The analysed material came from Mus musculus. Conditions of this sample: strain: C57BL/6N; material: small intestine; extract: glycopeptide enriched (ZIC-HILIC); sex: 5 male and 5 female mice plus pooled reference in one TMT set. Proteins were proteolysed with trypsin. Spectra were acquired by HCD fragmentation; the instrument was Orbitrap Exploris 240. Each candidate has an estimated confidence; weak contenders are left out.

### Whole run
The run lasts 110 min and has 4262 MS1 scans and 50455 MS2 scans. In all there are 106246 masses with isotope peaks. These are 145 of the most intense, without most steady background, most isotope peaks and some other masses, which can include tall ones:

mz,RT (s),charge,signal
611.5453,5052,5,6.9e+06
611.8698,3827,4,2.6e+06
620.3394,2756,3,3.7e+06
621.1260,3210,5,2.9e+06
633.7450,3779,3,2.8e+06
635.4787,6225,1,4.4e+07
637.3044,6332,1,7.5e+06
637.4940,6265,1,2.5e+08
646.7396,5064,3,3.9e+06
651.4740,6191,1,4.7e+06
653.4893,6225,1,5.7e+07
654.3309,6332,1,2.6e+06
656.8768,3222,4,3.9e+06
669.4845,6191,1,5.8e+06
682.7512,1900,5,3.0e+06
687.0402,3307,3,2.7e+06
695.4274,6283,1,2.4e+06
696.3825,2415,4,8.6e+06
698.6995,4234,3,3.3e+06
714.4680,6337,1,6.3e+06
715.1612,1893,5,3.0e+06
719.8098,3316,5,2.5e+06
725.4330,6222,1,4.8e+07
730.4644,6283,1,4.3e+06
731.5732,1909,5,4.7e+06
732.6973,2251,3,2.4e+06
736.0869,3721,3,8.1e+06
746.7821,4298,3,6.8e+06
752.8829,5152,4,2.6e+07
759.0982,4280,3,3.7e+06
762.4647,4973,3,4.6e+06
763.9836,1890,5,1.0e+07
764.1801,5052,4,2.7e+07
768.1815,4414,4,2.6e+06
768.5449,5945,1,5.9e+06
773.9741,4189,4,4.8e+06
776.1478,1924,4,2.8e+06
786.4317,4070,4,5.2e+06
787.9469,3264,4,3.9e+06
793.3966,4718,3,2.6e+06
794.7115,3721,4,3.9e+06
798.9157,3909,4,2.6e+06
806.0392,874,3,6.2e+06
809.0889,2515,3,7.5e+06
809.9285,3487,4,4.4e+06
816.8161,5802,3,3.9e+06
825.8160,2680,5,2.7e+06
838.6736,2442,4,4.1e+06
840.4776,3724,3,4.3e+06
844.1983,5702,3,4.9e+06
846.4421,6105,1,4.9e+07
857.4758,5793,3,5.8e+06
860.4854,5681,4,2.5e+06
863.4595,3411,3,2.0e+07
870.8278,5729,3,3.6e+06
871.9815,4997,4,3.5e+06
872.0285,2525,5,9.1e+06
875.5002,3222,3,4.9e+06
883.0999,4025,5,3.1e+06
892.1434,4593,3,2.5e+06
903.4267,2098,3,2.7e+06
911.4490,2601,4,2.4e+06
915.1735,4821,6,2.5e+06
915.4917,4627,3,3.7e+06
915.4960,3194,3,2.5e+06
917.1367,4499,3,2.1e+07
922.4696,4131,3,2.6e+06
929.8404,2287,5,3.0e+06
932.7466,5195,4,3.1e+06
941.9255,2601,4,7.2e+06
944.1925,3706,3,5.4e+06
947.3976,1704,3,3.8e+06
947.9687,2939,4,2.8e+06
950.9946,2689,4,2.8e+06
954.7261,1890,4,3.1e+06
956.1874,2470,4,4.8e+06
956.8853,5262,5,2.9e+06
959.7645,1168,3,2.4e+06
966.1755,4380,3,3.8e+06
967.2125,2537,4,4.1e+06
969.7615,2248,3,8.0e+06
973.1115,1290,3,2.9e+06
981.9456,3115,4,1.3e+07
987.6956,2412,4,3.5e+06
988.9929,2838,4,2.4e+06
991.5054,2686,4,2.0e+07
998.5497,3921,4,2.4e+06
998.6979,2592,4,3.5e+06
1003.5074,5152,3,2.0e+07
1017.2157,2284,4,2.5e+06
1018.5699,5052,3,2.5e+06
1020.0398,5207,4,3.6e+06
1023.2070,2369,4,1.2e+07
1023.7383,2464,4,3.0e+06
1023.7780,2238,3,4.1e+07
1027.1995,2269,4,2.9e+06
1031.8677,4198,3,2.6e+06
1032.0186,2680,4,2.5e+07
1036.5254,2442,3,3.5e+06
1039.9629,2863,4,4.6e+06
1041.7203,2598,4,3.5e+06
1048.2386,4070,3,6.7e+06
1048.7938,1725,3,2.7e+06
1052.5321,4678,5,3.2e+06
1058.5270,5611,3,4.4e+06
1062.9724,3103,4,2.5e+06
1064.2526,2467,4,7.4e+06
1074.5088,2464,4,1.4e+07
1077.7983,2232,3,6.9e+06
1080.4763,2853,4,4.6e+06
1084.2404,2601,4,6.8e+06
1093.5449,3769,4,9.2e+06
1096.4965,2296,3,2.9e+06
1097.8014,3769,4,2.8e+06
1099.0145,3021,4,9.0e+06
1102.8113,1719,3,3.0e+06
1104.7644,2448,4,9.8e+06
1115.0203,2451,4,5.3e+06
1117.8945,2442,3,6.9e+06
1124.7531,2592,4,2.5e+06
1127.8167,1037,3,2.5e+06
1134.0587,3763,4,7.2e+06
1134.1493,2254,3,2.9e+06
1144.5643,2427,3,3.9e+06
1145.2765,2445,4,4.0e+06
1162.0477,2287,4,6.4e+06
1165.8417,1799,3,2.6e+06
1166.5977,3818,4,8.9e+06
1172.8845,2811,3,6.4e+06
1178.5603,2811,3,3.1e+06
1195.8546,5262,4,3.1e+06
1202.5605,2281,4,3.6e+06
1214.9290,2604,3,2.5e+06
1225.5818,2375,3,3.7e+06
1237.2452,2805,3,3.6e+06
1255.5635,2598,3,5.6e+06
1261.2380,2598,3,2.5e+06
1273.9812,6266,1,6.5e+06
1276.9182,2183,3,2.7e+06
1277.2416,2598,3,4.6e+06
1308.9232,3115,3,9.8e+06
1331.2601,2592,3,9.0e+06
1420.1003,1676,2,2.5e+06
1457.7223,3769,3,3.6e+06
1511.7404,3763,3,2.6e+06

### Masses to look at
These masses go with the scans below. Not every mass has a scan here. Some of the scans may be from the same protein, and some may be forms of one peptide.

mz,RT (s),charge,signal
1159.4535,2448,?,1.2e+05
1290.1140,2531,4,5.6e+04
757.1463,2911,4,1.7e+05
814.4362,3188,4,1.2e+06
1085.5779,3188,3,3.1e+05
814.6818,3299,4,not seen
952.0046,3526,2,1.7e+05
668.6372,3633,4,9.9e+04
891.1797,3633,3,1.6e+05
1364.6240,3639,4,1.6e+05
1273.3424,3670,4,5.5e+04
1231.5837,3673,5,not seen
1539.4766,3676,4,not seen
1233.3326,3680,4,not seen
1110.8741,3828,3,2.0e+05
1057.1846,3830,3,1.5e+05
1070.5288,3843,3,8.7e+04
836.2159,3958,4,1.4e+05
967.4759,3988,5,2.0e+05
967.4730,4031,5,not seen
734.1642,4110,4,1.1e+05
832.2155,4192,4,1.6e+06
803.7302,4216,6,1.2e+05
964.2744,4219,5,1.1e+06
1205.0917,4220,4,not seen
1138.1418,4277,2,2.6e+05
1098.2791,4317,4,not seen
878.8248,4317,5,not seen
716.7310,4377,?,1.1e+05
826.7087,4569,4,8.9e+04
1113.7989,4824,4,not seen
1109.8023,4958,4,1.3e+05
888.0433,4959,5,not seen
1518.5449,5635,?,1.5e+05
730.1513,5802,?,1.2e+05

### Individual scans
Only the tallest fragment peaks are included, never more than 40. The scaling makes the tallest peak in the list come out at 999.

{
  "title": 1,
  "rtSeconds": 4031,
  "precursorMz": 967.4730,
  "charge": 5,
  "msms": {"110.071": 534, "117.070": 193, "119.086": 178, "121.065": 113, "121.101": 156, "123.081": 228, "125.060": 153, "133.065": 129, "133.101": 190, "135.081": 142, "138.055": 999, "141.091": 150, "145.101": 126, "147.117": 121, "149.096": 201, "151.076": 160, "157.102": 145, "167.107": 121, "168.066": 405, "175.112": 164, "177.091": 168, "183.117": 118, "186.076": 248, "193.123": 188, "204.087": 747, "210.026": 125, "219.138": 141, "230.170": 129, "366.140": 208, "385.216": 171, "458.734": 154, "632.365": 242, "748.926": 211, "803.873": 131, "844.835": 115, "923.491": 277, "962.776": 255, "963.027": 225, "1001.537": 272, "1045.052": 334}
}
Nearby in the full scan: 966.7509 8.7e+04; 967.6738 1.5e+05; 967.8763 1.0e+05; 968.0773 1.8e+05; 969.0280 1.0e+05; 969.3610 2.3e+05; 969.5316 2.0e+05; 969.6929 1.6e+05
Proposed peptide: [TMT6plex]-MTVAHM[Oxidation]WFDNQIHEADTTENQSGVSFDK[TMT6plex]TSATWFALSR - possible, 60%; or something else - possible, 40%
What each peak is:
| m/z | ion |
|---|---|
| 110.071 | H immonium |
| 230.170 | intact tag |
| 385.216 | b5^2+ |
| 458.734 | b6^2+ |
| 632.365 | b4 |
| 748.926 | y11^2+ |
| 803.873 | b11^2+ |
| 923.491 | y14^2+ |
| 1001.537 | y16^2+ |
| 1045.052 | y17^2+ |

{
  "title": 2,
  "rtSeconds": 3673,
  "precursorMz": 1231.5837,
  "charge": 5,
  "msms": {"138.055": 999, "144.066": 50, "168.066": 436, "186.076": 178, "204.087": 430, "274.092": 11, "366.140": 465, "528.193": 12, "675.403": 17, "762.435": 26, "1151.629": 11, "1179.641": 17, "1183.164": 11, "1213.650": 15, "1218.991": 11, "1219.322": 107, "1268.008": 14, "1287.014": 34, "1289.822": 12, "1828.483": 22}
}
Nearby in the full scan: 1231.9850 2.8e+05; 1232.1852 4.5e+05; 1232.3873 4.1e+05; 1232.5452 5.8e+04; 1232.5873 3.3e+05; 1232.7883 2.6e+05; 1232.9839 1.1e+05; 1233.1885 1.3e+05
Proposed peptide: no peptide assigned

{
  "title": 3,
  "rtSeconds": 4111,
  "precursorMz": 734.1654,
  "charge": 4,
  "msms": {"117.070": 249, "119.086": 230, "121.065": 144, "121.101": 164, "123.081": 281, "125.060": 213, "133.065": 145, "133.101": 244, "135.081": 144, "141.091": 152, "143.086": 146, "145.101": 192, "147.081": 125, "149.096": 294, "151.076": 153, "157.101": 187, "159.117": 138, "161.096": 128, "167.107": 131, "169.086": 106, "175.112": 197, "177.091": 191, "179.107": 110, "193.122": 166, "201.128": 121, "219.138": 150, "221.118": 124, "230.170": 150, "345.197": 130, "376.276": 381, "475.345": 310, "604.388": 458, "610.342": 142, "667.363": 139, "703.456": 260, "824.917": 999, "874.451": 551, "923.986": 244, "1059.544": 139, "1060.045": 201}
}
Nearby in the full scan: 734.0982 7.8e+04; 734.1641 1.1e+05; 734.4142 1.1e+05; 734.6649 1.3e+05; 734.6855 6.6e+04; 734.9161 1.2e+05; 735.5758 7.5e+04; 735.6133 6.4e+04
Proposed peptide: [TMT6plex]-N[Deamidated]GEK[TMT6plex]MSINAEDVVVGDLVEVK[TMT6plex] - confident, 98%
What each peak is:
| m/z | ion |
|---|---|
| 230.170 | intact tag |
| 345.197 | b1 |
| 376.276 | y1 |
| 475.345 | y2 |
| 604.388 | y3 |
| 610.342 | b7^2+ |
| 667.363 | b8^2+ |
| 703.456 | y4 |
| 824.917 | b11^2+ |
| 874.451 | b12^2+ |
| 923.986 | b13^2+ |
| 1059.544 | b16^2+ |
| 1060.045 | b16^2+ 13C |

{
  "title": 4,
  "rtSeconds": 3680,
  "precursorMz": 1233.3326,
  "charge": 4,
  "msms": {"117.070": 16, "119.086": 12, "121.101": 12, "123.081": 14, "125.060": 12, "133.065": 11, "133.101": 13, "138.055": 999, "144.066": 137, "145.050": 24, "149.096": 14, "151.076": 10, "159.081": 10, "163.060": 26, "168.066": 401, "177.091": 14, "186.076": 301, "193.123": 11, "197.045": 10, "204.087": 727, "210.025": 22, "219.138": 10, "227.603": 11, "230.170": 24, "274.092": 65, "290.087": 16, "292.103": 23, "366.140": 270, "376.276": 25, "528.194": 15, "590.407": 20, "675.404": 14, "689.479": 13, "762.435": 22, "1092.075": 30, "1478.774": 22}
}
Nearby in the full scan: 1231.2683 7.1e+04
Proposed peptide: no reliable match

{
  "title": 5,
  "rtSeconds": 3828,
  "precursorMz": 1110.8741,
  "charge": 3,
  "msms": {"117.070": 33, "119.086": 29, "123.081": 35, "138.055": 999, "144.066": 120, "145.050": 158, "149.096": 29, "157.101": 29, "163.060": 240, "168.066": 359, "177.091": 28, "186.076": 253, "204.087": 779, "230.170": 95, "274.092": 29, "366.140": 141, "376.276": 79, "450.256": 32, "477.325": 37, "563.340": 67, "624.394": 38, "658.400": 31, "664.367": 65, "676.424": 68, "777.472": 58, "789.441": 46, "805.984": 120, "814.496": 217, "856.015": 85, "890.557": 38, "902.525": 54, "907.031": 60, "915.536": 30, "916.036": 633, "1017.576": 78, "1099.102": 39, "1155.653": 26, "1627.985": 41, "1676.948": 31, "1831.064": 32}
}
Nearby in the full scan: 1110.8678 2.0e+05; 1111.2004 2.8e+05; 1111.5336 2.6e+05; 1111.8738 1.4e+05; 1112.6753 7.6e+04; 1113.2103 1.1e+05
Proposed peptide: [TMT6plex]-GYLLTLNFTK[TMT6plex] with an N-glycan of about 1703 Da, composition not settled - probable, 90%
What each peak is:
| m/z | ion |
|---|---|
| 138.055 | oxonium HexNAc fragment |
| 144.066 | oxonium HexNAc fragment |
| 168.066 | oxonium HexNAc-2H2O |
| 186.076 | oxonium HexNAc-H2O |
| 204.087 | oxonium HexNAc |
| 230.170 | intact tag |
| 366.140 | oxonium HexHexNAc |
| 376.276 | y1 |
| 450.256 | b2 |
| 477.325 | y2 |
| 563.340 | b3 |
| 624.394 | y3 |
| 676.424 | b4 |
| 777.472 | b5 |
| 814.496 | Y0^2+ |
| 890.557 | b6 |
| 916.036 | Y1^2+ |
| 1017.576 | Y2^2+ |
| 1627.985 | Y0 |
| 1831.064 | Y1 |

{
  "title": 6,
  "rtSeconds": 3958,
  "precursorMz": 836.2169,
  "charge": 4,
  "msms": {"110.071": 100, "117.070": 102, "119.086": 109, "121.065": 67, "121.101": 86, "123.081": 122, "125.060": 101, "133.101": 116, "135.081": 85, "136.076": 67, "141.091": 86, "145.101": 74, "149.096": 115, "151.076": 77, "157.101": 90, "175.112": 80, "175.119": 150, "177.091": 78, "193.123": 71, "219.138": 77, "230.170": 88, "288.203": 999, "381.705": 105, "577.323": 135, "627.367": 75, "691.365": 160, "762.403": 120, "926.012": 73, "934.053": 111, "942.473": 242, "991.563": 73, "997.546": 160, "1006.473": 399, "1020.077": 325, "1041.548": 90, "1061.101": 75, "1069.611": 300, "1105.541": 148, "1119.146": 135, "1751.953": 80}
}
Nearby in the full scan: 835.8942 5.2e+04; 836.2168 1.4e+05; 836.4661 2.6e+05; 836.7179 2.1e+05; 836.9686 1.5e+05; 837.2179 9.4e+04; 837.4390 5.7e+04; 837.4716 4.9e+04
Proposed peptide: [TMT6plex]-M[Oxidation]SINAEDVVVGDLVEVK[TMT6plex]GGDRIPADLR - probable, 90%
What each peak is:
| m/z | ion |
|---|---|
| 175.119 | y1 |
| 230.170 | intact tag |
| 288.203 | y2 |
| 577.323 | b3 |
| 627.367 | b4-64 |
| 691.365 | b4 |
| 762.403 | b5 |
| 934.053 | y15^2+ |
| 942.473 | b7-64 |
| 991.563 | y16^2+ |
| 1006.473 | b7 |
| 1020.077 | y17^2+ |
| 1041.548 | b8-64 |
| 1061.101 | y18-17^2+ |
| 1069.611 | y18^2+ |
| 1105.541 | b8 |
| 1119.146 | y19^2+ |

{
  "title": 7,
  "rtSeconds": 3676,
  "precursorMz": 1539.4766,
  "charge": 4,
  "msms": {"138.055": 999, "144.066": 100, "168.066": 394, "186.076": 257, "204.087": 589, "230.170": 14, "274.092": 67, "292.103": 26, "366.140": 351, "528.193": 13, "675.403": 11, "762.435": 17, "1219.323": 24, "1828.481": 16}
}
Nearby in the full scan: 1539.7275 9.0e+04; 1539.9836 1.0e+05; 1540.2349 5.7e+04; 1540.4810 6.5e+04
Proposed peptide: none found

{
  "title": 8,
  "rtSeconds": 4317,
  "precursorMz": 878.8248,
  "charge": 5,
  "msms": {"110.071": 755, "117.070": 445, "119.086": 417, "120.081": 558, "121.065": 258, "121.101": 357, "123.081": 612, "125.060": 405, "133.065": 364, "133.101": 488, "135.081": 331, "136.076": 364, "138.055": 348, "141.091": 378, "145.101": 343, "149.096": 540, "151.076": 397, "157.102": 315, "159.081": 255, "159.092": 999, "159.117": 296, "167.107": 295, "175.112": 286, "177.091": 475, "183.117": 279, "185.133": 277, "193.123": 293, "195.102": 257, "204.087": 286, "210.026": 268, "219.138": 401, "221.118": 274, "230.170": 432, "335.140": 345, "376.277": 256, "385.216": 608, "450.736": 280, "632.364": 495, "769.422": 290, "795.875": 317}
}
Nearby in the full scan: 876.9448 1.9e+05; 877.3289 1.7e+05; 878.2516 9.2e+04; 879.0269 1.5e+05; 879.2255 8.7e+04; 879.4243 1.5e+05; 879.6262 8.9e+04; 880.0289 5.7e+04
Proposed peptide: [TMT6plex]-MTVAHMWFDNQIHEADTTENQSGVSFDK[TMT6plex]TSATWF - possible, 60%; or something else - possible, 40%
What each peak is:
| m/z | ion |
|---|---|
| 110.071 | H immonium |
| 120.081 | F immonium |
| 159.092 | W immonium |
| 230.170 | intact tag |
| 385.216 | b5^2+ |
| 450.736 | b6^2+ |
| 632.364 | b4 |
| 769.422 | b5 |
| 795.875 | b11^2+ |

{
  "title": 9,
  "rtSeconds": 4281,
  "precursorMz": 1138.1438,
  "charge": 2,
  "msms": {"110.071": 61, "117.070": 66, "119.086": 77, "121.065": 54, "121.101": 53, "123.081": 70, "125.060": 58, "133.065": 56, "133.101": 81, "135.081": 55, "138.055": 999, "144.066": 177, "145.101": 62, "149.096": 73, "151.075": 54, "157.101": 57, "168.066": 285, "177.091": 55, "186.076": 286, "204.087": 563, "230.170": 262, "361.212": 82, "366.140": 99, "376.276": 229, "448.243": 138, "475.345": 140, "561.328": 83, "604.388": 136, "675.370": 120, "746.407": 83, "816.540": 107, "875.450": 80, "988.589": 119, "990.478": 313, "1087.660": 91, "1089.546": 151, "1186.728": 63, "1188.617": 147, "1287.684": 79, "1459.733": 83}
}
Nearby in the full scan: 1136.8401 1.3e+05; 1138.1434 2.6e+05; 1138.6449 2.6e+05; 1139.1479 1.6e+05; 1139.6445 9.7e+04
Compared with scan 3, the neutral mass is about 658.36 Da lighter. Shared peaks include that scan's y1, y2 and y3.
Proposed peptide: [TMT6plex]-MSINAEDVVVGDLVEVK[TMT6plex] - confident, 99%
What each peak is:
| m/z | ion |
|---|---|
| 230.170 | intact tag |
| 361.212 | b1 |
| 376.276 | y1 |
| 448.243 | b2 |
| 475.345 | y2 |
| 561.328 | b3 |
| 604.388 | y3 |
| 675.370 | b4 |
| 746.407 | b5 |
| 816.540 | y5 |
| 875.450 | b6 |
| 988.589 | y7 |
| 990.478 | b7 |
| 1087.660 | y8 |
| 1089.546 | b8 |
| 1186.728 | y9 |
| 1188.617 | b9 |
| 1287.684 | b10 |
| 1459.733 | b12 |

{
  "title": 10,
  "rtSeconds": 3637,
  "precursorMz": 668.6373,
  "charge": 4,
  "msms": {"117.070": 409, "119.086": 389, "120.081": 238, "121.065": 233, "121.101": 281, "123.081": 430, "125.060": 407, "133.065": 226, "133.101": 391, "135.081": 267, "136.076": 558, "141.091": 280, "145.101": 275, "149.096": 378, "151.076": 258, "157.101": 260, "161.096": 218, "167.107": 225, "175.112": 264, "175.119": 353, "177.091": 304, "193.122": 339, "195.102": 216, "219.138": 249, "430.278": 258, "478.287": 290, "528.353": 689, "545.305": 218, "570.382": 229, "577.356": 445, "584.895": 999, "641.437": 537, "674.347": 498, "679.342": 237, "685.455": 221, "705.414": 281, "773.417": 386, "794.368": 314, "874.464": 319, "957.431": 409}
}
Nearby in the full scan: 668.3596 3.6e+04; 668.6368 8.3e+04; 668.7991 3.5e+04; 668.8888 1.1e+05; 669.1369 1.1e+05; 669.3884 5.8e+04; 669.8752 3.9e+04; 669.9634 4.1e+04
Proposed peptide: [TMT6plex]-AIAK[TMT6plex]GVGIISEGNETVEDIAAR - probable, 90%
What each peak is:
| m/z | ion |
|---|---|
| 175.119 | y1 |
| 430.278 | y4 |
| 528.353 | b7^2+ |
| 545.305 | y5 |
| 584.895 | b8^2+ |
| 641.437 | b9^2+ |
| 674.347 | y6 |
| 773.417 | y7 |
| 874.464 | y8 |

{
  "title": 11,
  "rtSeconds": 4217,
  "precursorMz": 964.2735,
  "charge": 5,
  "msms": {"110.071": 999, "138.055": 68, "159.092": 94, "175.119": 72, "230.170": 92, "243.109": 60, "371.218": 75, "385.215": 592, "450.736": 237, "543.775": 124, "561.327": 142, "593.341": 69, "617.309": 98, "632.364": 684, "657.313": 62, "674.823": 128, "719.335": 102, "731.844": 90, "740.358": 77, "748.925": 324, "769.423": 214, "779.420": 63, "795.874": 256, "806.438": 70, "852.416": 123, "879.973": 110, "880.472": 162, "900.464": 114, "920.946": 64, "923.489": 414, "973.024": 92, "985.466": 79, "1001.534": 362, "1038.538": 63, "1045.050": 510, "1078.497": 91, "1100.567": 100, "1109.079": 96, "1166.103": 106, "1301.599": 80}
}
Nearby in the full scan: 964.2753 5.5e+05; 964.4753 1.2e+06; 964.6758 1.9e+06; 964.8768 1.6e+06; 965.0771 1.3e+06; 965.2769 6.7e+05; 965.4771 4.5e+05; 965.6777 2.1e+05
Proposed peptide: [TMT6plex]-MTVAHMWFDNQIHEADTTENQSGVSFDK[TMT6plex]TSATWFALSR - confident, 99%
What each peak is:
| m/z | ion |
|---|---|
| 110.071 | H immonium |
| 159.092 | W immonium |
| 175.119 | y1 |
| 230.170 | intact tag |
| 243.109 | internal NQ |
| 385.215 | b5^2+ |
| 450.736 | b6^2+ |
| 543.775 | b7^2+ |
| 561.327 | b3 |
| 593.341 | y5 |
| 617.309 | b8^2+ |
| 632.364 | b4 |
| 657.313 | b14^3+ |
| 674.823 | b9^2+ |
| 719.335 | b16^3+ |
| 731.844 | b10^2+ |
| 748.925 | y11^2+ |
| 769.423 | b5 |
| 779.420 | y6 |
| 795.874 | b11^2+ |
| 806.438 | y12^2+ |
| 852.416 | b12^2+ |
| 879.973 | y13^2+ |
| 880.472 | y7 |
| 900.464 | b6 |
| 920.946 | b13^2+ |
| 923.489 | y14^2+ |
| 973.024 | y15^2+ |
| 985.466 | b14^2+ |
| 1001.534 | y16^2+ |
| 1038.538 | y9 |
| 1045.050 | y17^2+ |
| 1078.497 | b16^2+ |
| 1100.567 | y18-17^2+ |
| 1109.079 | y18^2+ |
| 1166.103 | y19^2+ |

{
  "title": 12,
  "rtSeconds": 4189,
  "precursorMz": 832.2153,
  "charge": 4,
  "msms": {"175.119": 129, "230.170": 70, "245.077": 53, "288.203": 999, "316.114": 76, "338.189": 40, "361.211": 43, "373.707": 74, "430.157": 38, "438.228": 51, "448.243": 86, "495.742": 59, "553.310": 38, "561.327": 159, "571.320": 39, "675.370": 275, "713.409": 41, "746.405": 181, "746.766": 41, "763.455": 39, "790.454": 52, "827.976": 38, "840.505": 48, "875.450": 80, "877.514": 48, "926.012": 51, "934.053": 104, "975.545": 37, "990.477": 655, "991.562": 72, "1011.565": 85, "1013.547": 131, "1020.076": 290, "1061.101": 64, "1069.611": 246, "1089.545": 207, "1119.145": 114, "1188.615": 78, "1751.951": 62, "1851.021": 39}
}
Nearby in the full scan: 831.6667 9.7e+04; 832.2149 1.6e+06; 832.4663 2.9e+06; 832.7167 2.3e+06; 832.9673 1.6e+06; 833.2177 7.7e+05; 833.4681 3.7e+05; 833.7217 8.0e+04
Relative to scan 6, this peptide measures about 16.01 Da lighter. Shared peaks include that scan's y1, y2, y15^2+, y16^2+, y17^2+, y18^2+ and y19^2+. Moved by the same mass: scan 6's b3 to 561.327, b4 to 675.370, b5 to 746.405, b7 to 990.477, b8 to 1089.545.
Proposed peptide: [TMT6plex]-MSINAEDVVVGDLVEVK[TMT6plex]GGDRIPADLR - confident, 99%
What each peak is:
| m/z | ion |
|---|---|
| 175.119 | y1 |
| 230.170 | intact tag |
| 245.077 | internal ED |
| 288.203 | y2 |
| 316.114 | internal AED |
| 338.189 | y9^3+ |
| 361.211 | b1 |
| 430.157 | internal NAED |
| 448.243 | b2 |
| 553.310 | y5-18 |
| 561.327 | b3 |
| 571.320 | y5 |
| 675.370 | b4 |
| 713.409 | y18^3+ |
| 746.405 | b5 |
| 763.455 | y12^2+ |
| 827.976 | y13^2+ |
| 840.505 | y7 |
| 875.450 | b6 |
| 877.514 | y14^2+ |
| 934.053 | y15^2+ |
| 990.477 | b7 |
| 991.562 | y16^2+ |
| 1011.565 | y17-17^2+ |
| 1013.547 | b25^3+ |
| 1020.076 | y17^2+ |
| 1061.101 | y18-17^2+ |
| 1069.611 | y18^2+ |
| 1089.545 | b8 |
| 1119.145 | y19^2+ |
| 1188.615 | b9 |

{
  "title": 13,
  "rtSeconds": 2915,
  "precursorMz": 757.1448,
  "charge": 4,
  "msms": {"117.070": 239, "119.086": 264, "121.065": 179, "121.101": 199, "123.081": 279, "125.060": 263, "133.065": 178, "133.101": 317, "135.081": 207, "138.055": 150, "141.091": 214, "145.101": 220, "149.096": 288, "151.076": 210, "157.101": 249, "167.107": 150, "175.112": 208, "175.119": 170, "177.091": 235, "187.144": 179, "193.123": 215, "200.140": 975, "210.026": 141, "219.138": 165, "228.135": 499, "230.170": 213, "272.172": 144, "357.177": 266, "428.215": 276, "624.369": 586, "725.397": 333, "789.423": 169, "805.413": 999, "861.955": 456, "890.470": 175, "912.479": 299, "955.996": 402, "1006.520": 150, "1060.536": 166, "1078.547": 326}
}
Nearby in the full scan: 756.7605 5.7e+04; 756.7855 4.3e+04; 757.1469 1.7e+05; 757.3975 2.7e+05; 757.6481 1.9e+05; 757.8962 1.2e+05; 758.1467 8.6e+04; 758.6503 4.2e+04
Proposed peptide: NLEAVETLGSTSTIC[Carbamidomethyl]SDK[TMT6plex]TGTLTQNR - confident, 99%
What each peak is:
| m/z | ion |
|---|---|
| 175.119 | y1 |
| 200.140 | a2 |
| 228.135 | b2 |
| 230.170 | intact tag |
| 357.177 | b3 |
| 428.215 | b4 |
| 624.369 | y9^2+ |
| 725.397 | y11^2+ |
| 789.423 | y7 |
| 805.413 | y12^2+ |
| 861.955 | y13^2+ |
| 890.470 | y8 |
| 912.479 | y14^2+ |
| 955.996 | y15^2+ |
| 1006.520 | y16^2+ |
| 1078.547 | y18^2+ |

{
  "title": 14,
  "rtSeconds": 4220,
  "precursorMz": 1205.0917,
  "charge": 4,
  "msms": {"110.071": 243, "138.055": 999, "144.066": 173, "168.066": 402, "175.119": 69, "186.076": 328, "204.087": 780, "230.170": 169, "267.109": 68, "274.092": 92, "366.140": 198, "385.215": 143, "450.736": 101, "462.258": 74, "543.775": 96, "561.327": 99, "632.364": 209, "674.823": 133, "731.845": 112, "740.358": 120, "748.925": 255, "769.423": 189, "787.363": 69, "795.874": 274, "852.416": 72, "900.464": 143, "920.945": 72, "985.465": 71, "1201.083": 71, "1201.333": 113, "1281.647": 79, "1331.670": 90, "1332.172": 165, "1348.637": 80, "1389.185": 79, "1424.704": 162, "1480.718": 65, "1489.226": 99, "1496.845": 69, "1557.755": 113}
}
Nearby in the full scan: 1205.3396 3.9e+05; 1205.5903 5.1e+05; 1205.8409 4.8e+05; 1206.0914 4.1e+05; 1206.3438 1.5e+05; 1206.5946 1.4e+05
Same neutral mass as scan 11, at another charge and at about the same time. The peaks in common include that scan's b9^2+, b10^2+, b11^2+, b12^2+, b13^2+, b14^2+, y1 and y11^2+.
Proposed peptide: [TMT6plex]-MTVAHMWFDNQIHEADTTENQSGVSFDK[TMT6plex]TSATWFALSR - probable, 90%
What each peak is:
| m/z | ion |
|---|---|
| 110.071 | H immonium |
| 175.119 | y1 |
| 230.170 | intact tag |
| 267.109 | internal HE |
| 385.215 | b5^2+ |
| 450.736 | b6^2+ |
| 462.258 | b2 |
| 543.775 | b7^2+ |
| 561.327 | b3 |
| 632.364 | b4 |
| 674.823 | b9^2+ |
| 731.845 | b10^2+ |
| 748.925 | y11^2+ |
| 769.423 | b5 |
| 787.363 | b11-17^2+ |
| 795.874 | b11^2+ |
| 852.416 | b12^2+ |
| 900.464 | b6 |
| 920.945 | b13^2+ |
| 985.465 | b14^2+ |
| 1331.670 | y22^2+ |
| 1332.172 | y22^2+ 13C |
| 1348.637 | b9 |
| 1389.185 | y23^2+ |
| 1424.704 | y24^2+ |
| 1480.718 | y25-17^2+ |
| 1489.226 | y25^2+ |
| 1496.845 | y11 |
| 1557.755 | y26^2+ |

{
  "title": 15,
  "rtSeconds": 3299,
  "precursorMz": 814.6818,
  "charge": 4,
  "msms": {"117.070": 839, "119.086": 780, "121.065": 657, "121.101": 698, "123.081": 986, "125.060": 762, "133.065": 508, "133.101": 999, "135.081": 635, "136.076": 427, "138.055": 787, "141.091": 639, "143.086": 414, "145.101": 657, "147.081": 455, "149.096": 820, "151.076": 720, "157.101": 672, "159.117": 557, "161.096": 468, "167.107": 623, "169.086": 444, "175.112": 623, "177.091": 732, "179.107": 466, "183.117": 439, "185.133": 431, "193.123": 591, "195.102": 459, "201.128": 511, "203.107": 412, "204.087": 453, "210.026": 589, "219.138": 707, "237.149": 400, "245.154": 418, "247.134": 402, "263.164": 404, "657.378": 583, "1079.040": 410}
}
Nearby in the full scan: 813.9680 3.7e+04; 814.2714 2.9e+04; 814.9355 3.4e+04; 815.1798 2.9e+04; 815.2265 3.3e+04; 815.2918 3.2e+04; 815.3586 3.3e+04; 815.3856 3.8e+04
Proposed peptide: [TMT6plex]-NLEAVETLGSTSTIC[Carbamidomethyl]SDK[TMT6plex]TGTLTQ[Deamidated]NR - unlikely, 20%; or [TMT6plex]-NLEAVETLGSTSTIC[Carbamidomethyl]SDK[TMT6plex]TGTLTQNR as its M+1 isotope - unlikely, 15%; or [TMT6plex]-NLEAVETLGSTSTIC[Carbamidomethyl]SDK[TMT6plex]TGTLTQN[Deamidated]R - unlikely, 10%; or something else - possible, 55%
What each peak is under the best match:
| m/z | ion |
|---|---|
| 657.378 | b4 |
| 1079.040 | y18^2+ |

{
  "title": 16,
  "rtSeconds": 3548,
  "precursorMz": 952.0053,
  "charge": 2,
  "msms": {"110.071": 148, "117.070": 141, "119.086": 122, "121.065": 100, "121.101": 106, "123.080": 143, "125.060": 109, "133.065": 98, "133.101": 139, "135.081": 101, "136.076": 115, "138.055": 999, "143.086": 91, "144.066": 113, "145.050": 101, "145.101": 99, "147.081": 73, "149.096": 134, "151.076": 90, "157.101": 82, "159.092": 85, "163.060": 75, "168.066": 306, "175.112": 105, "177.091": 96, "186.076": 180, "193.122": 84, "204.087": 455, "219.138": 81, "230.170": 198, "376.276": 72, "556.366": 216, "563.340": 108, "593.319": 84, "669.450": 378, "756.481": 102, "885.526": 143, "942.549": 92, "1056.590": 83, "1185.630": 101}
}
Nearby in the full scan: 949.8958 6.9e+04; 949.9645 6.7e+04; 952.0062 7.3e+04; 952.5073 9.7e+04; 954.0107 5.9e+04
Proposed peptide: [TMT6plex]-GVGIISEGNETVEDIAA - probable, 90%
What each peak is:
| m/z | ion |
|---|---|
| 230.170 | intact tag |
| 556.366 | b4 |
| 669.450 | b5 |
| 756.481 | b6 |
| 885.526 | b7 |
| 942.549 | b8 |
| 1056.590 | b9 |
| 1185.630 | b10 |

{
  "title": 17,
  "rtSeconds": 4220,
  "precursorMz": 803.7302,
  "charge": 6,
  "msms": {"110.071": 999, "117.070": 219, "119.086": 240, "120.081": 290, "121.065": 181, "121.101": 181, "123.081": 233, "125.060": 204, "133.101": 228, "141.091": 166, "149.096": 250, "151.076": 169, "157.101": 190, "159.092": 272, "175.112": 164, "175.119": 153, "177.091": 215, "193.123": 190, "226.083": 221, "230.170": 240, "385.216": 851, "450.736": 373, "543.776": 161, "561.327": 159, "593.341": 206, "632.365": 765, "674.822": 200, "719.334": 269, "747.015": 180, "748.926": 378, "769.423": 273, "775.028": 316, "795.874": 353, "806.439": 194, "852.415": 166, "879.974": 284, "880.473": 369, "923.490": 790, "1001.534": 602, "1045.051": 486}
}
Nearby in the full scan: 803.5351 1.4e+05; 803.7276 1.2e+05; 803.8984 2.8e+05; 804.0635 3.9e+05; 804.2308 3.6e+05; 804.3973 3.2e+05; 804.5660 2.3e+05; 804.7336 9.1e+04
Same neutral mass as scan 14, at another charge and at about the same time. Recurring here: that scan's b5^2+, b6^2+, b7^2+, b9^2+, b11^2+, b12^2+, y1 and y11^2+.
Proposed peptide: [TMT6plex]-MTVAHMWFDNQIHEADTTENQSGVSFDK[TMT6plex]TSATWFALSR - probable, 90%
What each peak is:
| m/z | ion |
|---|---|
| 110.071 | H immonium |
| 120.081 | F immonium |
| 159.092 | W immonium |
| 175.119 | y1 |
| 230.170 | intact tag |
| 385.216 | b5^2+ |
| 450.736 | b6^2+ |
| 543.776 | b7^2+ |
| 561.327 | b3 |
| 593.341 | y5 |
| 632.365 | b4 |
| 674.822 | b9^2+ |
| 719.334 | b16^3+ |
| 748.926 | y11^2+ |
| 769.423 | b5 |
| 795.874 | b11^2+ |
| 806.439 | y12^2+ |
| 852.415 | b12^2+ |
| 879.974 | y13^2+ |
| 880.473 | y7 |
| 923.490 | y14^2+ |
| 1001.534 | y16^2+ |
| 1045.051 | y17^2+ |

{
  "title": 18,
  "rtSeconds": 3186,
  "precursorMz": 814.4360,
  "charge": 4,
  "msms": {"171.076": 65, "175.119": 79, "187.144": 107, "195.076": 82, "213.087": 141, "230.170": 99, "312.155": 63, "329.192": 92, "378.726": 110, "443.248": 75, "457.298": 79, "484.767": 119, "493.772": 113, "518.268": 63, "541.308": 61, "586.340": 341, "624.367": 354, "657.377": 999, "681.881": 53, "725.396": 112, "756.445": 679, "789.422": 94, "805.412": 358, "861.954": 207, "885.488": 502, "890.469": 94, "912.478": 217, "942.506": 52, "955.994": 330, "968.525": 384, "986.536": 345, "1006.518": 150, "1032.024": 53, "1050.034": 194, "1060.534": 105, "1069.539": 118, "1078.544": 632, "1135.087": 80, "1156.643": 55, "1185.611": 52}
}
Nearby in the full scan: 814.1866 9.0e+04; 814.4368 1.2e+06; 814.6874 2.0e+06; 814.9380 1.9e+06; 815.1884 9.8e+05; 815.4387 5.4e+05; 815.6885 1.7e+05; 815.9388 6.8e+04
Relative to scan 13, this peptide measures about 229.16 Da heavier. The peaks in common include scan 13's y9^2+, y11^2+, y12^2+, y13^2+, y14^2+, y15^2+, y16^2+ and y18^2+. Moved by the same mass: that scan's b2 to 457.298, b3 to 586.340, b4 to 657.377.
Proposed peptide: [TMT6plex]-NLEAVETLGSTSTIC[Carbamidomethyl]SDK[TMT6plex]TGTLTQNR - confident, 99%
What each peak is:
| m/z | ion |
|---|---|
| 175.119 | y1 |
| 230.170 | intact tag |
| 443.248 | internal VETL |
| 457.298 | b2 |
| 518.268 | y4 |
| 586.340 | b3 |
| 624.367 | y9^2+ |
| 657.377 | b4 |
| 681.881 | y10^2+ |
| 725.396 | y11^2+ |
| 756.445 | b5 |
| 789.422 | y7 |
| 805.412 | y12^2+ |
| 861.954 | y13^2+ |
| 885.488 | b6 |
| 890.469 | y8 |
| 912.478 | y14^2+ |
| 955.994 | y15^2+ |
| 968.525 | b7-18 |
| 986.536 | b7 |
| 1006.518 | y16^2+ |
| 1050.034 | y17^2+ |
| 1069.539 | y18-18^2+ |
| 1078.544 | y18^2+ |
| 1135.087 | y19^2+ |
| 1156.643 | b9 |
| 1185.611 | y20^2+ |

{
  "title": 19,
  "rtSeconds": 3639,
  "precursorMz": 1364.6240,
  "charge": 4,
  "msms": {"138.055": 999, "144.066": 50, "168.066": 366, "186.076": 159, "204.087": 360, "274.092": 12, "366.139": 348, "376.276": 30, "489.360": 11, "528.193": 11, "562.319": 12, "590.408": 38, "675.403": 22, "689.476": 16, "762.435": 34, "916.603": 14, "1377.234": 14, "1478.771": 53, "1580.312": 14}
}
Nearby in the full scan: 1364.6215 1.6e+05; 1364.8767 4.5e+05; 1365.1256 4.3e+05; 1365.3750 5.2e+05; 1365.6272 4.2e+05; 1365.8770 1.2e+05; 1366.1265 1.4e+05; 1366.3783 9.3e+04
Proposed peptide: [TMT6plex]-AFNISPNDTSSGSC[Carbamidomethyl]GINLVTLK[TMT6plex] with an N-glycan of about 2702 Da, composition not settled - probable, 90%
What each peak is:
| m/z | ion |
|---|---|
| 138.055 | oxonium HexNAc fragment |
| 144.066 | oxonium HexNAc fragment |
| 168.066 | oxonium HexNAc-2H2O |
| 186.076 | oxonium HexNAc-H2O |
| 204.087 | oxonium HexNAc |
| 366.139 | oxonium HexHexNAc |
| 376.276 | y1 |
| 489.360 | y2 |
| 528.193 | oxonium Hex2HexNAc |
| 562.319 | b3 |
| 590.408 | y3 |
| 675.403 | b4 |
| 689.476 | y4 |
| 762.435 | b5 |
| 916.603 | y6 |
| 1377.234 | Y0^2+ |
| 1478.771 | Y1^2+ |
| 1580.312 | Y2^2+ |

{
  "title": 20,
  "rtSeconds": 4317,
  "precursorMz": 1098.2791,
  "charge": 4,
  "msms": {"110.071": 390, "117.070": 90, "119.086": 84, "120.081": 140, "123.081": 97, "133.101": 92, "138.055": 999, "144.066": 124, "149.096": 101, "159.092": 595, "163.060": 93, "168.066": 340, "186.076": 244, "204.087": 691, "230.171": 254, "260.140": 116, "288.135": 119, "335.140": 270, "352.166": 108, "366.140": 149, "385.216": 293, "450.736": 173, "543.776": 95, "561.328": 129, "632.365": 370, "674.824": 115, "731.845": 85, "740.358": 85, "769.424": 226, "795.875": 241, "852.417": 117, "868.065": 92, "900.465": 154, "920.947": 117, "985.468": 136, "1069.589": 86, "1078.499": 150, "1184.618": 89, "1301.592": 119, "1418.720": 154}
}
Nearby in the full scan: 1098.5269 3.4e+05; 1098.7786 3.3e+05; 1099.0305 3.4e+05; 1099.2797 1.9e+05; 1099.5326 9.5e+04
Against scan 11, the neutral mass is about 427.24 Da lighter. Shared peaks include scan 11's b7^2+, b9^2+, b10^2+, b11^2+, b12^2+, b13^2+, b14^2+ and b16^2+. Moved by the same mass: scan 11's y6 to 352.166 (y2 here).
Proposed peptide: [TMT6plex]-MTVAHMWFDNQIHEADTTENQSGVSFDK[TMT6plex]TSATWF - probable, 90%
What each peak is:
| m/z | ion |
|---|---|
| 110.071 | H immonium |
| 120.081 | F immonium |
| 159.092 | W immonium |
| 230.171 | intact tag |
| 260.140 | internal TW-28 |
| 288.135 | internal TW |
| 352.166 | y2 |
| 385.216 | b5^2+ |
| 450.736 | b6^2+ |
| 543.776 | b7^2+ |
| 561.328 | b3 |
| 632.365 | b4 |
| 674.824 | b9^2+ |
| 731.845 | b10^2+ |
| 769.424 | b5 |
| 795.875 | b11^2+ |
| 852.417 | b12^2+ |
| 900.465 | b6 |
| 920.947 | b13^2+ |
| 985.468 | b14^2+ |
| 1069.589 | y7 |
| 1078.499 | b16^2+ |
| 1184.618 | y8 |
| 1418.720 | y10 |

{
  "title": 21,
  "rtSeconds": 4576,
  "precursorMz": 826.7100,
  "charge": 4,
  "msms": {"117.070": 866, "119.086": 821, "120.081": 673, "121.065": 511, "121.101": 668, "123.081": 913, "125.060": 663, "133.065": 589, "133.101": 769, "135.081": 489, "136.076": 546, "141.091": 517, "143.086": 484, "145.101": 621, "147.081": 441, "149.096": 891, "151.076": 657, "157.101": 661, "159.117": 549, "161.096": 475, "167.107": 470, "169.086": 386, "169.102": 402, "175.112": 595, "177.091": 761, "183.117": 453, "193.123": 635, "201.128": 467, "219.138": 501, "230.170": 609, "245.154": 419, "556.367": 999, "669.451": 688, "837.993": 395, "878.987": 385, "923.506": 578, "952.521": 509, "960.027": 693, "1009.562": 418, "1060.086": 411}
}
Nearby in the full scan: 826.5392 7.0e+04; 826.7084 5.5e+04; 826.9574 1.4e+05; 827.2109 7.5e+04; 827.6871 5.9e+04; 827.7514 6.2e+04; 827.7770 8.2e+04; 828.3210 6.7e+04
Proposed peptide: [TMT6plex]-GVGIISEGNETVEDIAARLNIPVNQVNPR - probable, 90%
What each peak is:
| m/z | ion |
|---|---|
| 230.170 | intact tag |
| 556.367 | b4 |
| 669.451 | b5 |
| 837.993 | y15^2+ |
| 923.506 | y8 |
| 960.027 | y17^2+ |
| 1009.562 | y18^2+ |
| 1060.086 | y19^2+ |

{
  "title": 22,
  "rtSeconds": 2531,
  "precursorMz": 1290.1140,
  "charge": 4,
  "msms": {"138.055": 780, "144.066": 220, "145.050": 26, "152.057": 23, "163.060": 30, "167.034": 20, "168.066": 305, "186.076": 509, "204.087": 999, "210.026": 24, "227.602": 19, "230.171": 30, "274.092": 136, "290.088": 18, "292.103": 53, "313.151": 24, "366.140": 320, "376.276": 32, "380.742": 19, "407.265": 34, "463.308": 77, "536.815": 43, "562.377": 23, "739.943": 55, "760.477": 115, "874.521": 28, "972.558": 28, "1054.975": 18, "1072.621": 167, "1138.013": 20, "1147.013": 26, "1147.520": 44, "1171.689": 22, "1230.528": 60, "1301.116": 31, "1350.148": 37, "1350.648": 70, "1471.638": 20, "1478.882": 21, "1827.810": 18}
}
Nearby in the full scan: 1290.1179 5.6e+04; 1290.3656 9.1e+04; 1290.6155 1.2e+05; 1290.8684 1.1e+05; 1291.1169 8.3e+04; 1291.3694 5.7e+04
Proposed peptide: not identified

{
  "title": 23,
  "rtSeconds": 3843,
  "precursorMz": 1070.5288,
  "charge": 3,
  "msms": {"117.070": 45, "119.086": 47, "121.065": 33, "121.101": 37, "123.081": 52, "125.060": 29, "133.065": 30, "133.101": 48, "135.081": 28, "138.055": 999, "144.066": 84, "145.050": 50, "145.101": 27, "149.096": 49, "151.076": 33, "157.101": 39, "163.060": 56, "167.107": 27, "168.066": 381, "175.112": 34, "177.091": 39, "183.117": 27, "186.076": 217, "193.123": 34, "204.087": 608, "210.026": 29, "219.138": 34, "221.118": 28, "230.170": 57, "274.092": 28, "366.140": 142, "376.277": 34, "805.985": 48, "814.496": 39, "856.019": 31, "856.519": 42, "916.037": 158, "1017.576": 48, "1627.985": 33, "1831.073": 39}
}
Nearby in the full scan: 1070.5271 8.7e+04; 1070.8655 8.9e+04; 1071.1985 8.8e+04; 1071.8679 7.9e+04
Proposed peptide: unassigned

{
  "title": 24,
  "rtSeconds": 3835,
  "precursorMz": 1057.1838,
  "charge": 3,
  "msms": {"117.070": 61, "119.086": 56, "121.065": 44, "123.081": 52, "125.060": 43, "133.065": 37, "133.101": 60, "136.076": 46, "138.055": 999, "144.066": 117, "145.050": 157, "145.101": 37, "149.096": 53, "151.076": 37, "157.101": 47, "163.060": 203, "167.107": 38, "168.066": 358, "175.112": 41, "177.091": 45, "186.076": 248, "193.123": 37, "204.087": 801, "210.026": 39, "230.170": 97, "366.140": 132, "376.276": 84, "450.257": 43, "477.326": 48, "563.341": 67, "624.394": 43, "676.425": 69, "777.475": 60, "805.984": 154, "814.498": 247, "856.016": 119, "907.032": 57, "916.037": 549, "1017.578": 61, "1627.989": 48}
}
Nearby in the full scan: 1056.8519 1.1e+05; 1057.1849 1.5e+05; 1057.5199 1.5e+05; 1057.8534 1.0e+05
Proposed peptide: [TMT6plex]-GYLLTLNFTK[TMT6plex] with an N-glycan of about 1541 Da, composition not settled, taking the precursor as the M+1 isotope peak - probable, 90%
What each peak is:
| m/z | ion |
|---|---|
| 136.076 | Y immonium |
| 138.055 | oxonium HexNAc fragment |
| 144.066 | oxonium HexNAc fragment |
| 168.066 | oxonium HexNAc-2H2O |
| 186.076 | oxonium HexNAc-H2O |
| 204.087 | oxonium HexNAc |
| 230.170 | intact tag |
| 366.140 | oxonium HexHexNAc |
| 376.276 | y1 |
| 450.257 | b2 |
| 477.326 | y2 |
| 563.341 | b3 |
| 624.394 | y3 |
| 676.425 | b4 |
| 777.475 | b5 |
| 814.498 | Y0^2+ |
| 916.037 | Y1^2+ |
| 1017.578 | Y2^2+ |
| 1627.989 | Y0 |

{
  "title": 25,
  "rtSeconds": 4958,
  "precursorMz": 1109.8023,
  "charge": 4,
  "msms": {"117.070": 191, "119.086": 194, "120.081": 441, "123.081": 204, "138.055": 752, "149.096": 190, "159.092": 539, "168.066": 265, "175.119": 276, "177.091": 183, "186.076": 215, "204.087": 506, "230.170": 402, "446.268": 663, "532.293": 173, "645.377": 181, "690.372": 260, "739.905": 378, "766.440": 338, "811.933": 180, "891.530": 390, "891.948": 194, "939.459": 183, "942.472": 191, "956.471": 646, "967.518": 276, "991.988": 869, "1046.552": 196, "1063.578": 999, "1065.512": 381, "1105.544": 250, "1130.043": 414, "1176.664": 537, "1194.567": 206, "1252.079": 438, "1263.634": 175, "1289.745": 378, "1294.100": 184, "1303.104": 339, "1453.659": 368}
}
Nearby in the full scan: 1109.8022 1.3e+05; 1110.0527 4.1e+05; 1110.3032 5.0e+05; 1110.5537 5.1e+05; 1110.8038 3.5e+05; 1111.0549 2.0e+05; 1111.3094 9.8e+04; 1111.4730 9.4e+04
Proposed peptide: [TMT6plex]-MEYFRPNIVVSGC[Carbamidomethyl]EAFEEDTWDELLIGDVEMK[TMT6plex]R - confident, 99%
What each peak is:
| m/z | ion |
|---|---|
| 120.081 | F immonium |
| 159.092 | W immonium |
| 175.119 | y1 |
| 230.170 | intact tag |
| 446.268 | y5^2+ |
| 532.293 | y7^2+ |
| 645.377 | y9^2+ |
| 690.372 | b9^2+ |
| 739.905 | b10^2+ |
| 766.440 | y11^2+ |
| 811.933 | b12^2+ |
| 891.530 | y5 |
| 891.948 | b13^2+ |
| 939.459 | b5-17 |
| 967.518 | y14^2+ |
| 991.988 | b15^2+ |
| 1046.552 | y7-17 |
| 1063.578 | y7 |
| 1105.544 | precursor-17^4+ |
| 1130.043 | b17^2+ |
| 1176.664 | y8 |
| 1194.567 | b18^2+ |
| 1252.079 | b19^2+ |
| 1263.634 | b8-17 |
| 1289.745 | y9 |
| 1294.100 | b20-17^2+ |

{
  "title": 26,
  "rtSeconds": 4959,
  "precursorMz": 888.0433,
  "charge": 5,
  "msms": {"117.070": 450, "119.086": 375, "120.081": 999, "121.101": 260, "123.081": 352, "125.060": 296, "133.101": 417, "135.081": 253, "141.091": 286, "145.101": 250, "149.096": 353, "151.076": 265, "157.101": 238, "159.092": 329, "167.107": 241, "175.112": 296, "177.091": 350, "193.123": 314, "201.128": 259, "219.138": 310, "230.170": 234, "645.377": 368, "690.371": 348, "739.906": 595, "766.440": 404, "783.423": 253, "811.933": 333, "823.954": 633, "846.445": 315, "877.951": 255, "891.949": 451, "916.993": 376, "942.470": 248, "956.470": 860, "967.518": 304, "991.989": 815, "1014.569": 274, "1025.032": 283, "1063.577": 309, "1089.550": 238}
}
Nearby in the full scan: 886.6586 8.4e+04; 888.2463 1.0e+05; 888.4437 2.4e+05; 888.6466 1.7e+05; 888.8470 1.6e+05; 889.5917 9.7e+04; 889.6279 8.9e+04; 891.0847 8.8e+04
Same neutral mass as scan 25, in a different charge state and at about the same time. The peaks in common include that scan's b10^2+, b12^2+, b13^2+, b15^2+, y7, y9^2+, y11^2+ and y14^2+.
Proposed peptide: [TMT6plex]-MEYFRPNIVVSGC[Carbamidomethyl]EAFEEDTWDELLIGDVEMK[TMT6plex]R - probable, 90%
What each peak is:
| m/z | ion |
|---|---|
| 120.081 | F immonium |
| 159.092 | W immonium |
| 230.170 | intact tag |
| 645.377 | y9^2+ |
| 690.371 | b9^2+ |
| 739.906 | b10^2+ |
| 766.440 | y11^2+ |
| 783.423 | b11^2+ |
| 811.933 | b12^2+ |
| 823.954 | y12^2+ |
| 891.949 | b13^2+ |
| 916.993 | y13^2+ |
| 967.518 | y14^2+ |
| 991.989 | b15^2+ |
| 1025.032 | y15^2+ |
| 1063.577 | y7 |
| 1089.550 | y16^2+ |

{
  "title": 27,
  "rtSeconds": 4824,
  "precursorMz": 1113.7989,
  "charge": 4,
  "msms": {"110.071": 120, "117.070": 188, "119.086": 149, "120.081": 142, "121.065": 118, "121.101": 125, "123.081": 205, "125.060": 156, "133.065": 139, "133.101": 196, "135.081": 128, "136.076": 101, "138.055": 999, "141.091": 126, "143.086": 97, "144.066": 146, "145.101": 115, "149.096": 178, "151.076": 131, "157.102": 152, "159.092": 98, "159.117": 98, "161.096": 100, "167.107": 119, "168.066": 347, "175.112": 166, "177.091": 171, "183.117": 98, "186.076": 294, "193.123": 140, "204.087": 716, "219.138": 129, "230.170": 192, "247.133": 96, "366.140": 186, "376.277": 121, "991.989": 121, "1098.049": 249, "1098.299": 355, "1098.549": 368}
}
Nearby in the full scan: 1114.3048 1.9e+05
Proposed peptide: [TMT6plex]-MEYFRPNIVVSGC[Carbamidomethyl]EAFEEDTWDELLIGDVEM[Oxidation]K[TMT6plex]R - unlikely, 35%; or [TMT6plex]-M[Oxidation]EYFRPNIVVSGC[Carbamidomethyl]EAFEEDTWDELLIGDVEMK[TMT6plex]R - unlikely, 25%; or something else - possible, 40%
Same sequence; the site is what is uncertain.
What each peak is under the best match:
| m/z | ion |
|---|---|
| 120.081 | F immonium |
| 136.076 | Y immonium |
| 159.092 | W immonium |
| 230.170 | intact tag |
| 991.989 | b15^2+ |

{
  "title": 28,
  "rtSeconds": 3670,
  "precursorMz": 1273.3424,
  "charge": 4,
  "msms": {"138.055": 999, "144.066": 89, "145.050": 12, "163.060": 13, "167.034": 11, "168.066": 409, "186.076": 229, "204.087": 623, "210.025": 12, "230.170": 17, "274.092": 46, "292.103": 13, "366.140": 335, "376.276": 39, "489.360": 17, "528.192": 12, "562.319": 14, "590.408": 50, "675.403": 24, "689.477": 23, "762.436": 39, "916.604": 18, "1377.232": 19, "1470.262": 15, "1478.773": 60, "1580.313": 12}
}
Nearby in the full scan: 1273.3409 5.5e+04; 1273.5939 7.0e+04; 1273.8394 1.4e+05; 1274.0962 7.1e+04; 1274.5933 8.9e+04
Proposed peptide: [TMT6plex]-AFNISPNDTSSGSC[Carbamidomethyl]GINLVTLK[TMT6plex] carrying about 2337 Da of N-glycan of unsettled composition - probable, 90%
What each peak is:
| m/z | ion |
|---|---|
| 138.055 | oxonium HexNAc fragment |
| 144.066 | oxonium HexNAc fragment |
| 168.066 | oxonium HexNAc-2H2O |
| 186.076 | oxonium HexNAc-H2O |
| 204.087 | oxonium HexNAc |
| 230.170 | intact tag |
| 366.140 | oxonium HexHexNAc |
| 376.276 | y1 |
| 489.360 | y2 |
| 528.192 | oxonium Hex2HexNAc |
| 562.319 | b3 |
| 590.408 | y3 |
| 675.403 | b4 |
| 689.477 | y4 |
| 762.436 | b5 |
| 916.604 | y6 |
| 1377.232 | Y0^2+ |
| 1478.773 | Y1^2+ |
| 1580.313 | Y2^2+ |

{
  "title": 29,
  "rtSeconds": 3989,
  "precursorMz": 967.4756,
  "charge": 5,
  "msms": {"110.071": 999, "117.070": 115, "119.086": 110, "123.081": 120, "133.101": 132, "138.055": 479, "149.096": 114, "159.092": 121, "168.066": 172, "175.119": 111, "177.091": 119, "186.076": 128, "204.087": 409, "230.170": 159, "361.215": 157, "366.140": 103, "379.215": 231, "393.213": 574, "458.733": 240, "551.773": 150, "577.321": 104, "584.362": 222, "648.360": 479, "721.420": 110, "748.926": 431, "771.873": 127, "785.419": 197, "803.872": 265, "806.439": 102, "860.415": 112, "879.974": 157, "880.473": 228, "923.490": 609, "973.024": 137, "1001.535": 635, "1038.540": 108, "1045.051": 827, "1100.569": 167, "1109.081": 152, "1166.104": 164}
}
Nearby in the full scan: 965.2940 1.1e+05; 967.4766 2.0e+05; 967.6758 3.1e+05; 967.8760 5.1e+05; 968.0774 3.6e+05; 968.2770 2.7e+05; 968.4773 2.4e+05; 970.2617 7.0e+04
Relative to scan 14, the neutral mass is about 16.00 Da heavier. Recurring here: that scan's y1 and y11^2+. Moved by the same mass, divided by the ion's charge: that scan's b3 to 577.321, b4 to 648.360, b5 to 785.419, b5^2+ to 393.213, b6^2+ to 458.733.
Proposed peptide: [TMT6plex]-M[Oxidation]TVAHMWFDNQIHEADTTENQSGVSFDK[TMT6plex]TSATWFALSR - confident, 99%
What each peak is:
| m/z | ion |
|---|---|
| 110.071 | H immonium |
| 159.092 | W immonium |
| 175.119 | y1 |
| 230.170 | intact tag |
| 393.213 | b5^2+ |
| 458.733 | b6^2+ |
| 551.773 | b7^2+ |
| 577.321 | b3 |
| 584.362 | b4-64 |
| 648.360 | b4 |
| 721.420 | b5-64 |
| 748.926 | y11^2+ |
| 785.419 | b5 |
| 803.872 | b11^2+ |
| 806.439 | y12^2+ |
| 860.415 | b12^2+ |
| 879.974 | y13^2+ |
| 880.473 | y7 |
| 923.490 | y14^2+ |
| 973.024 | y15^2+ |
| 1001.535 | y16^2+ |
| 1038.540 | y9 |
| 1045.051 | y17^2+ |
| 1100.569 | y18-17^2+ |
| 1109.081 | y18^2+ |
| 1166.104 | y19^2+ |

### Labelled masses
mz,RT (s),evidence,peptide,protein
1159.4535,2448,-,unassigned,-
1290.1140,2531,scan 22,unassigned,-
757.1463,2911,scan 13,NLEAVETLGSTSTIC[Carbamidomethyl]SDK[TMT6plex]TGTLTQNR,Atp1a1 (or a close relative)
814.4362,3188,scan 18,[TMT6plex]-NLEAVETLGSTSTIC[Carbamidomethyl]SDK[TMT6plex]TGTLTQNR,Atp1a1 (or a close relative)
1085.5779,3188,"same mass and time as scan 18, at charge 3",[TMT6plex]-NLEAVETLGSTSTIC[Carbamidomethyl]SDK[TMT6plex]TGTLTQNR,Atp1a1 (or a close relative)
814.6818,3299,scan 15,[TMT6plex]-NLEAVETLGSTSTIC[Carbamidomethyl]SDK[TMT6plex]TGTLTQ[Deamidated]NR (only a guess),"Atp1a1 (or a close relative), if the peptide is right"
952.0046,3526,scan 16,[TMT6plex]-GVGIISEGNETVEDIAA,Atp1a1 (or a close relative)
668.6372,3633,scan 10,[TMT6plex]-AIAK[TMT6plex]GVGIISEGNETVEDIAAR,Atp1a1 (or a close relative)
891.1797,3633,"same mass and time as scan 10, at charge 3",[TMT6plex]-AIAK[TMT6plex]GVGIISEGNETVEDIAAR,Atp1a1 (or a close relative)
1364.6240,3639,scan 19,"[TMT6plex]-AFNISPNDTSSGSC[Carbamidomethyl]GINLVTLK[TMT6plex] with an N-glycan of about 2702 Da, composition not settled",Lamp1
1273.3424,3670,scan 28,[TMT6plex]-AFNISPNDTSSGSC[Carbamidomethyl]GINLVTLK[TMT6plex] plus an N-glycan near 2337 Da; its composition is open,Lamp1
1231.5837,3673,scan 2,unassigned,-
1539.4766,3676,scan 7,unassigned,-
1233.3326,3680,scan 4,unassigned,-
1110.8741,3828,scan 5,"[TMT6plex]-GYLLTLNFTK[TMT6plex], glycosylated (about 1703 Da of glycan, composition uncertain)",Lamp1
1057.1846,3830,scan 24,"[TMT6plex]-GYLLTLNFTK[TMT6plex] plus an N-glycan near 1541 Da; its composition is open, taking the precursor as the M+1 isotope peak",Lamp1
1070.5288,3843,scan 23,unassigned,-
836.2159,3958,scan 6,[TMT6plex]-M[Oxidation]SINAEDVVVGDLVEVK[TMT6plex]GGDRIPADLR,Atp1a1
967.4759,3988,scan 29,[TMT6plex]-M[Oxidation]TVAHMWFDNQIHEADTTENQSGVSFDK[TMT6plex]TSATWFALSR,Atp1a1
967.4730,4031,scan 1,[TMT6plex]-MTVAHM[Oxidation]WFDNQIHEADTTENQSGVSFDK[TMT6plex]TSATWFALSR (uncertain),"Atp1a1, if the peptide is right"
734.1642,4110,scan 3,[TMT6plex]-N[Deamidated]GEK[TMT6plex]MSINAEDVVVGDLVEVK[TMT6plex],Atp1a1
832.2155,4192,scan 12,[TMT6plex]-MSINAEDVVVGDLVEVK[TMT6plex]GGDRIPADLR,Atp1a1
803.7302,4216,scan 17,[TMT6plex]-MTVAHMWFDNQIHEADTTENQSGVSFDK[TMT6plex]TSATWFALSR,Atp1a1
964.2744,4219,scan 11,[TMT6plex]-MTVAHMWFDNQIHEADTTENQSGVSFDK[TMT6plex]TSATWFALSR,Atp1a1
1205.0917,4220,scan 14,[TMT6plex]-MTVAHMWFDNQIHEADTTENQSGVSFDK[TMT6plex]TSATWFALSR,Atp1a1
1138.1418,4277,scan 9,[TMT6plex]-MSINAEDVVVGDLVEVK[TMT6plex],Atp1a1
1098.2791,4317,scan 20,[TMT6plex]-MTVAHMWFDNQIHEADTTENQSGVSFDK[TMT6plex]TSATWF,Atp1a1
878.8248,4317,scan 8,[TMT6plex]-MTVAHMWFDNQIHEADTTENQSGVSFDK[TMT6plex]TSATWF (uncertain),"Atp1a1, if the peptide is right"
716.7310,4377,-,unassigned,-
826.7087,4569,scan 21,[TMT6plex]-GVGIISEGNETVEDIAARLNIPVNQVNPR,Atp1a1
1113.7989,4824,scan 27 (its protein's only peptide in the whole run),[TMT6plex]-MEYFRPNIVVSGC[Carbamidomethyl]EAFEEDTWDELLIGDVEM[Oxidation]K[TMT6plex]R (only a guess),"Mtarc2, if the peptide is right (rests on one peptide)"
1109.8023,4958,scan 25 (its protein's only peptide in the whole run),[TMT6plex]-MEYFRPNIVVSGC[Carbamidomethyl]EAFEEDTWDELLIGDVEMK[TMT6plex]R,Mtarc2 (rests on one peptide)
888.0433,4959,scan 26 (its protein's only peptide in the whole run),[TMT6plex]-MEYFRPNIVVSGC[Carbamidomethyl]EAFEEDTWDELLIGDVEMK[TMT6plex]R,Mtarc2 (rests on one peptide)
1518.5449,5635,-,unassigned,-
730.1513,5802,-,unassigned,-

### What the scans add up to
- Scans 3, 6, 9, 10, 11, 12, 13, 14, 16, 17, 18, 20, 21 and 29: 9 peptides of Sodium/potassium-transporting ATPase subunit alpha-1 (Atp1a1, Q8VDN2). These scans cover residues 174-204, 360-423 and 626-658 of its 1023 residues. 3 of the peptides could also come from a close relative. Scans 1, 8 and 15 may belong here too.
- Scans 5, 19, 24 and 28: 2 peptides of Lysosome-associated membrane glycoprotein 1 (Lamp1, P11438). These scans cover residues 91-100 and 246-267 of its 406 residues.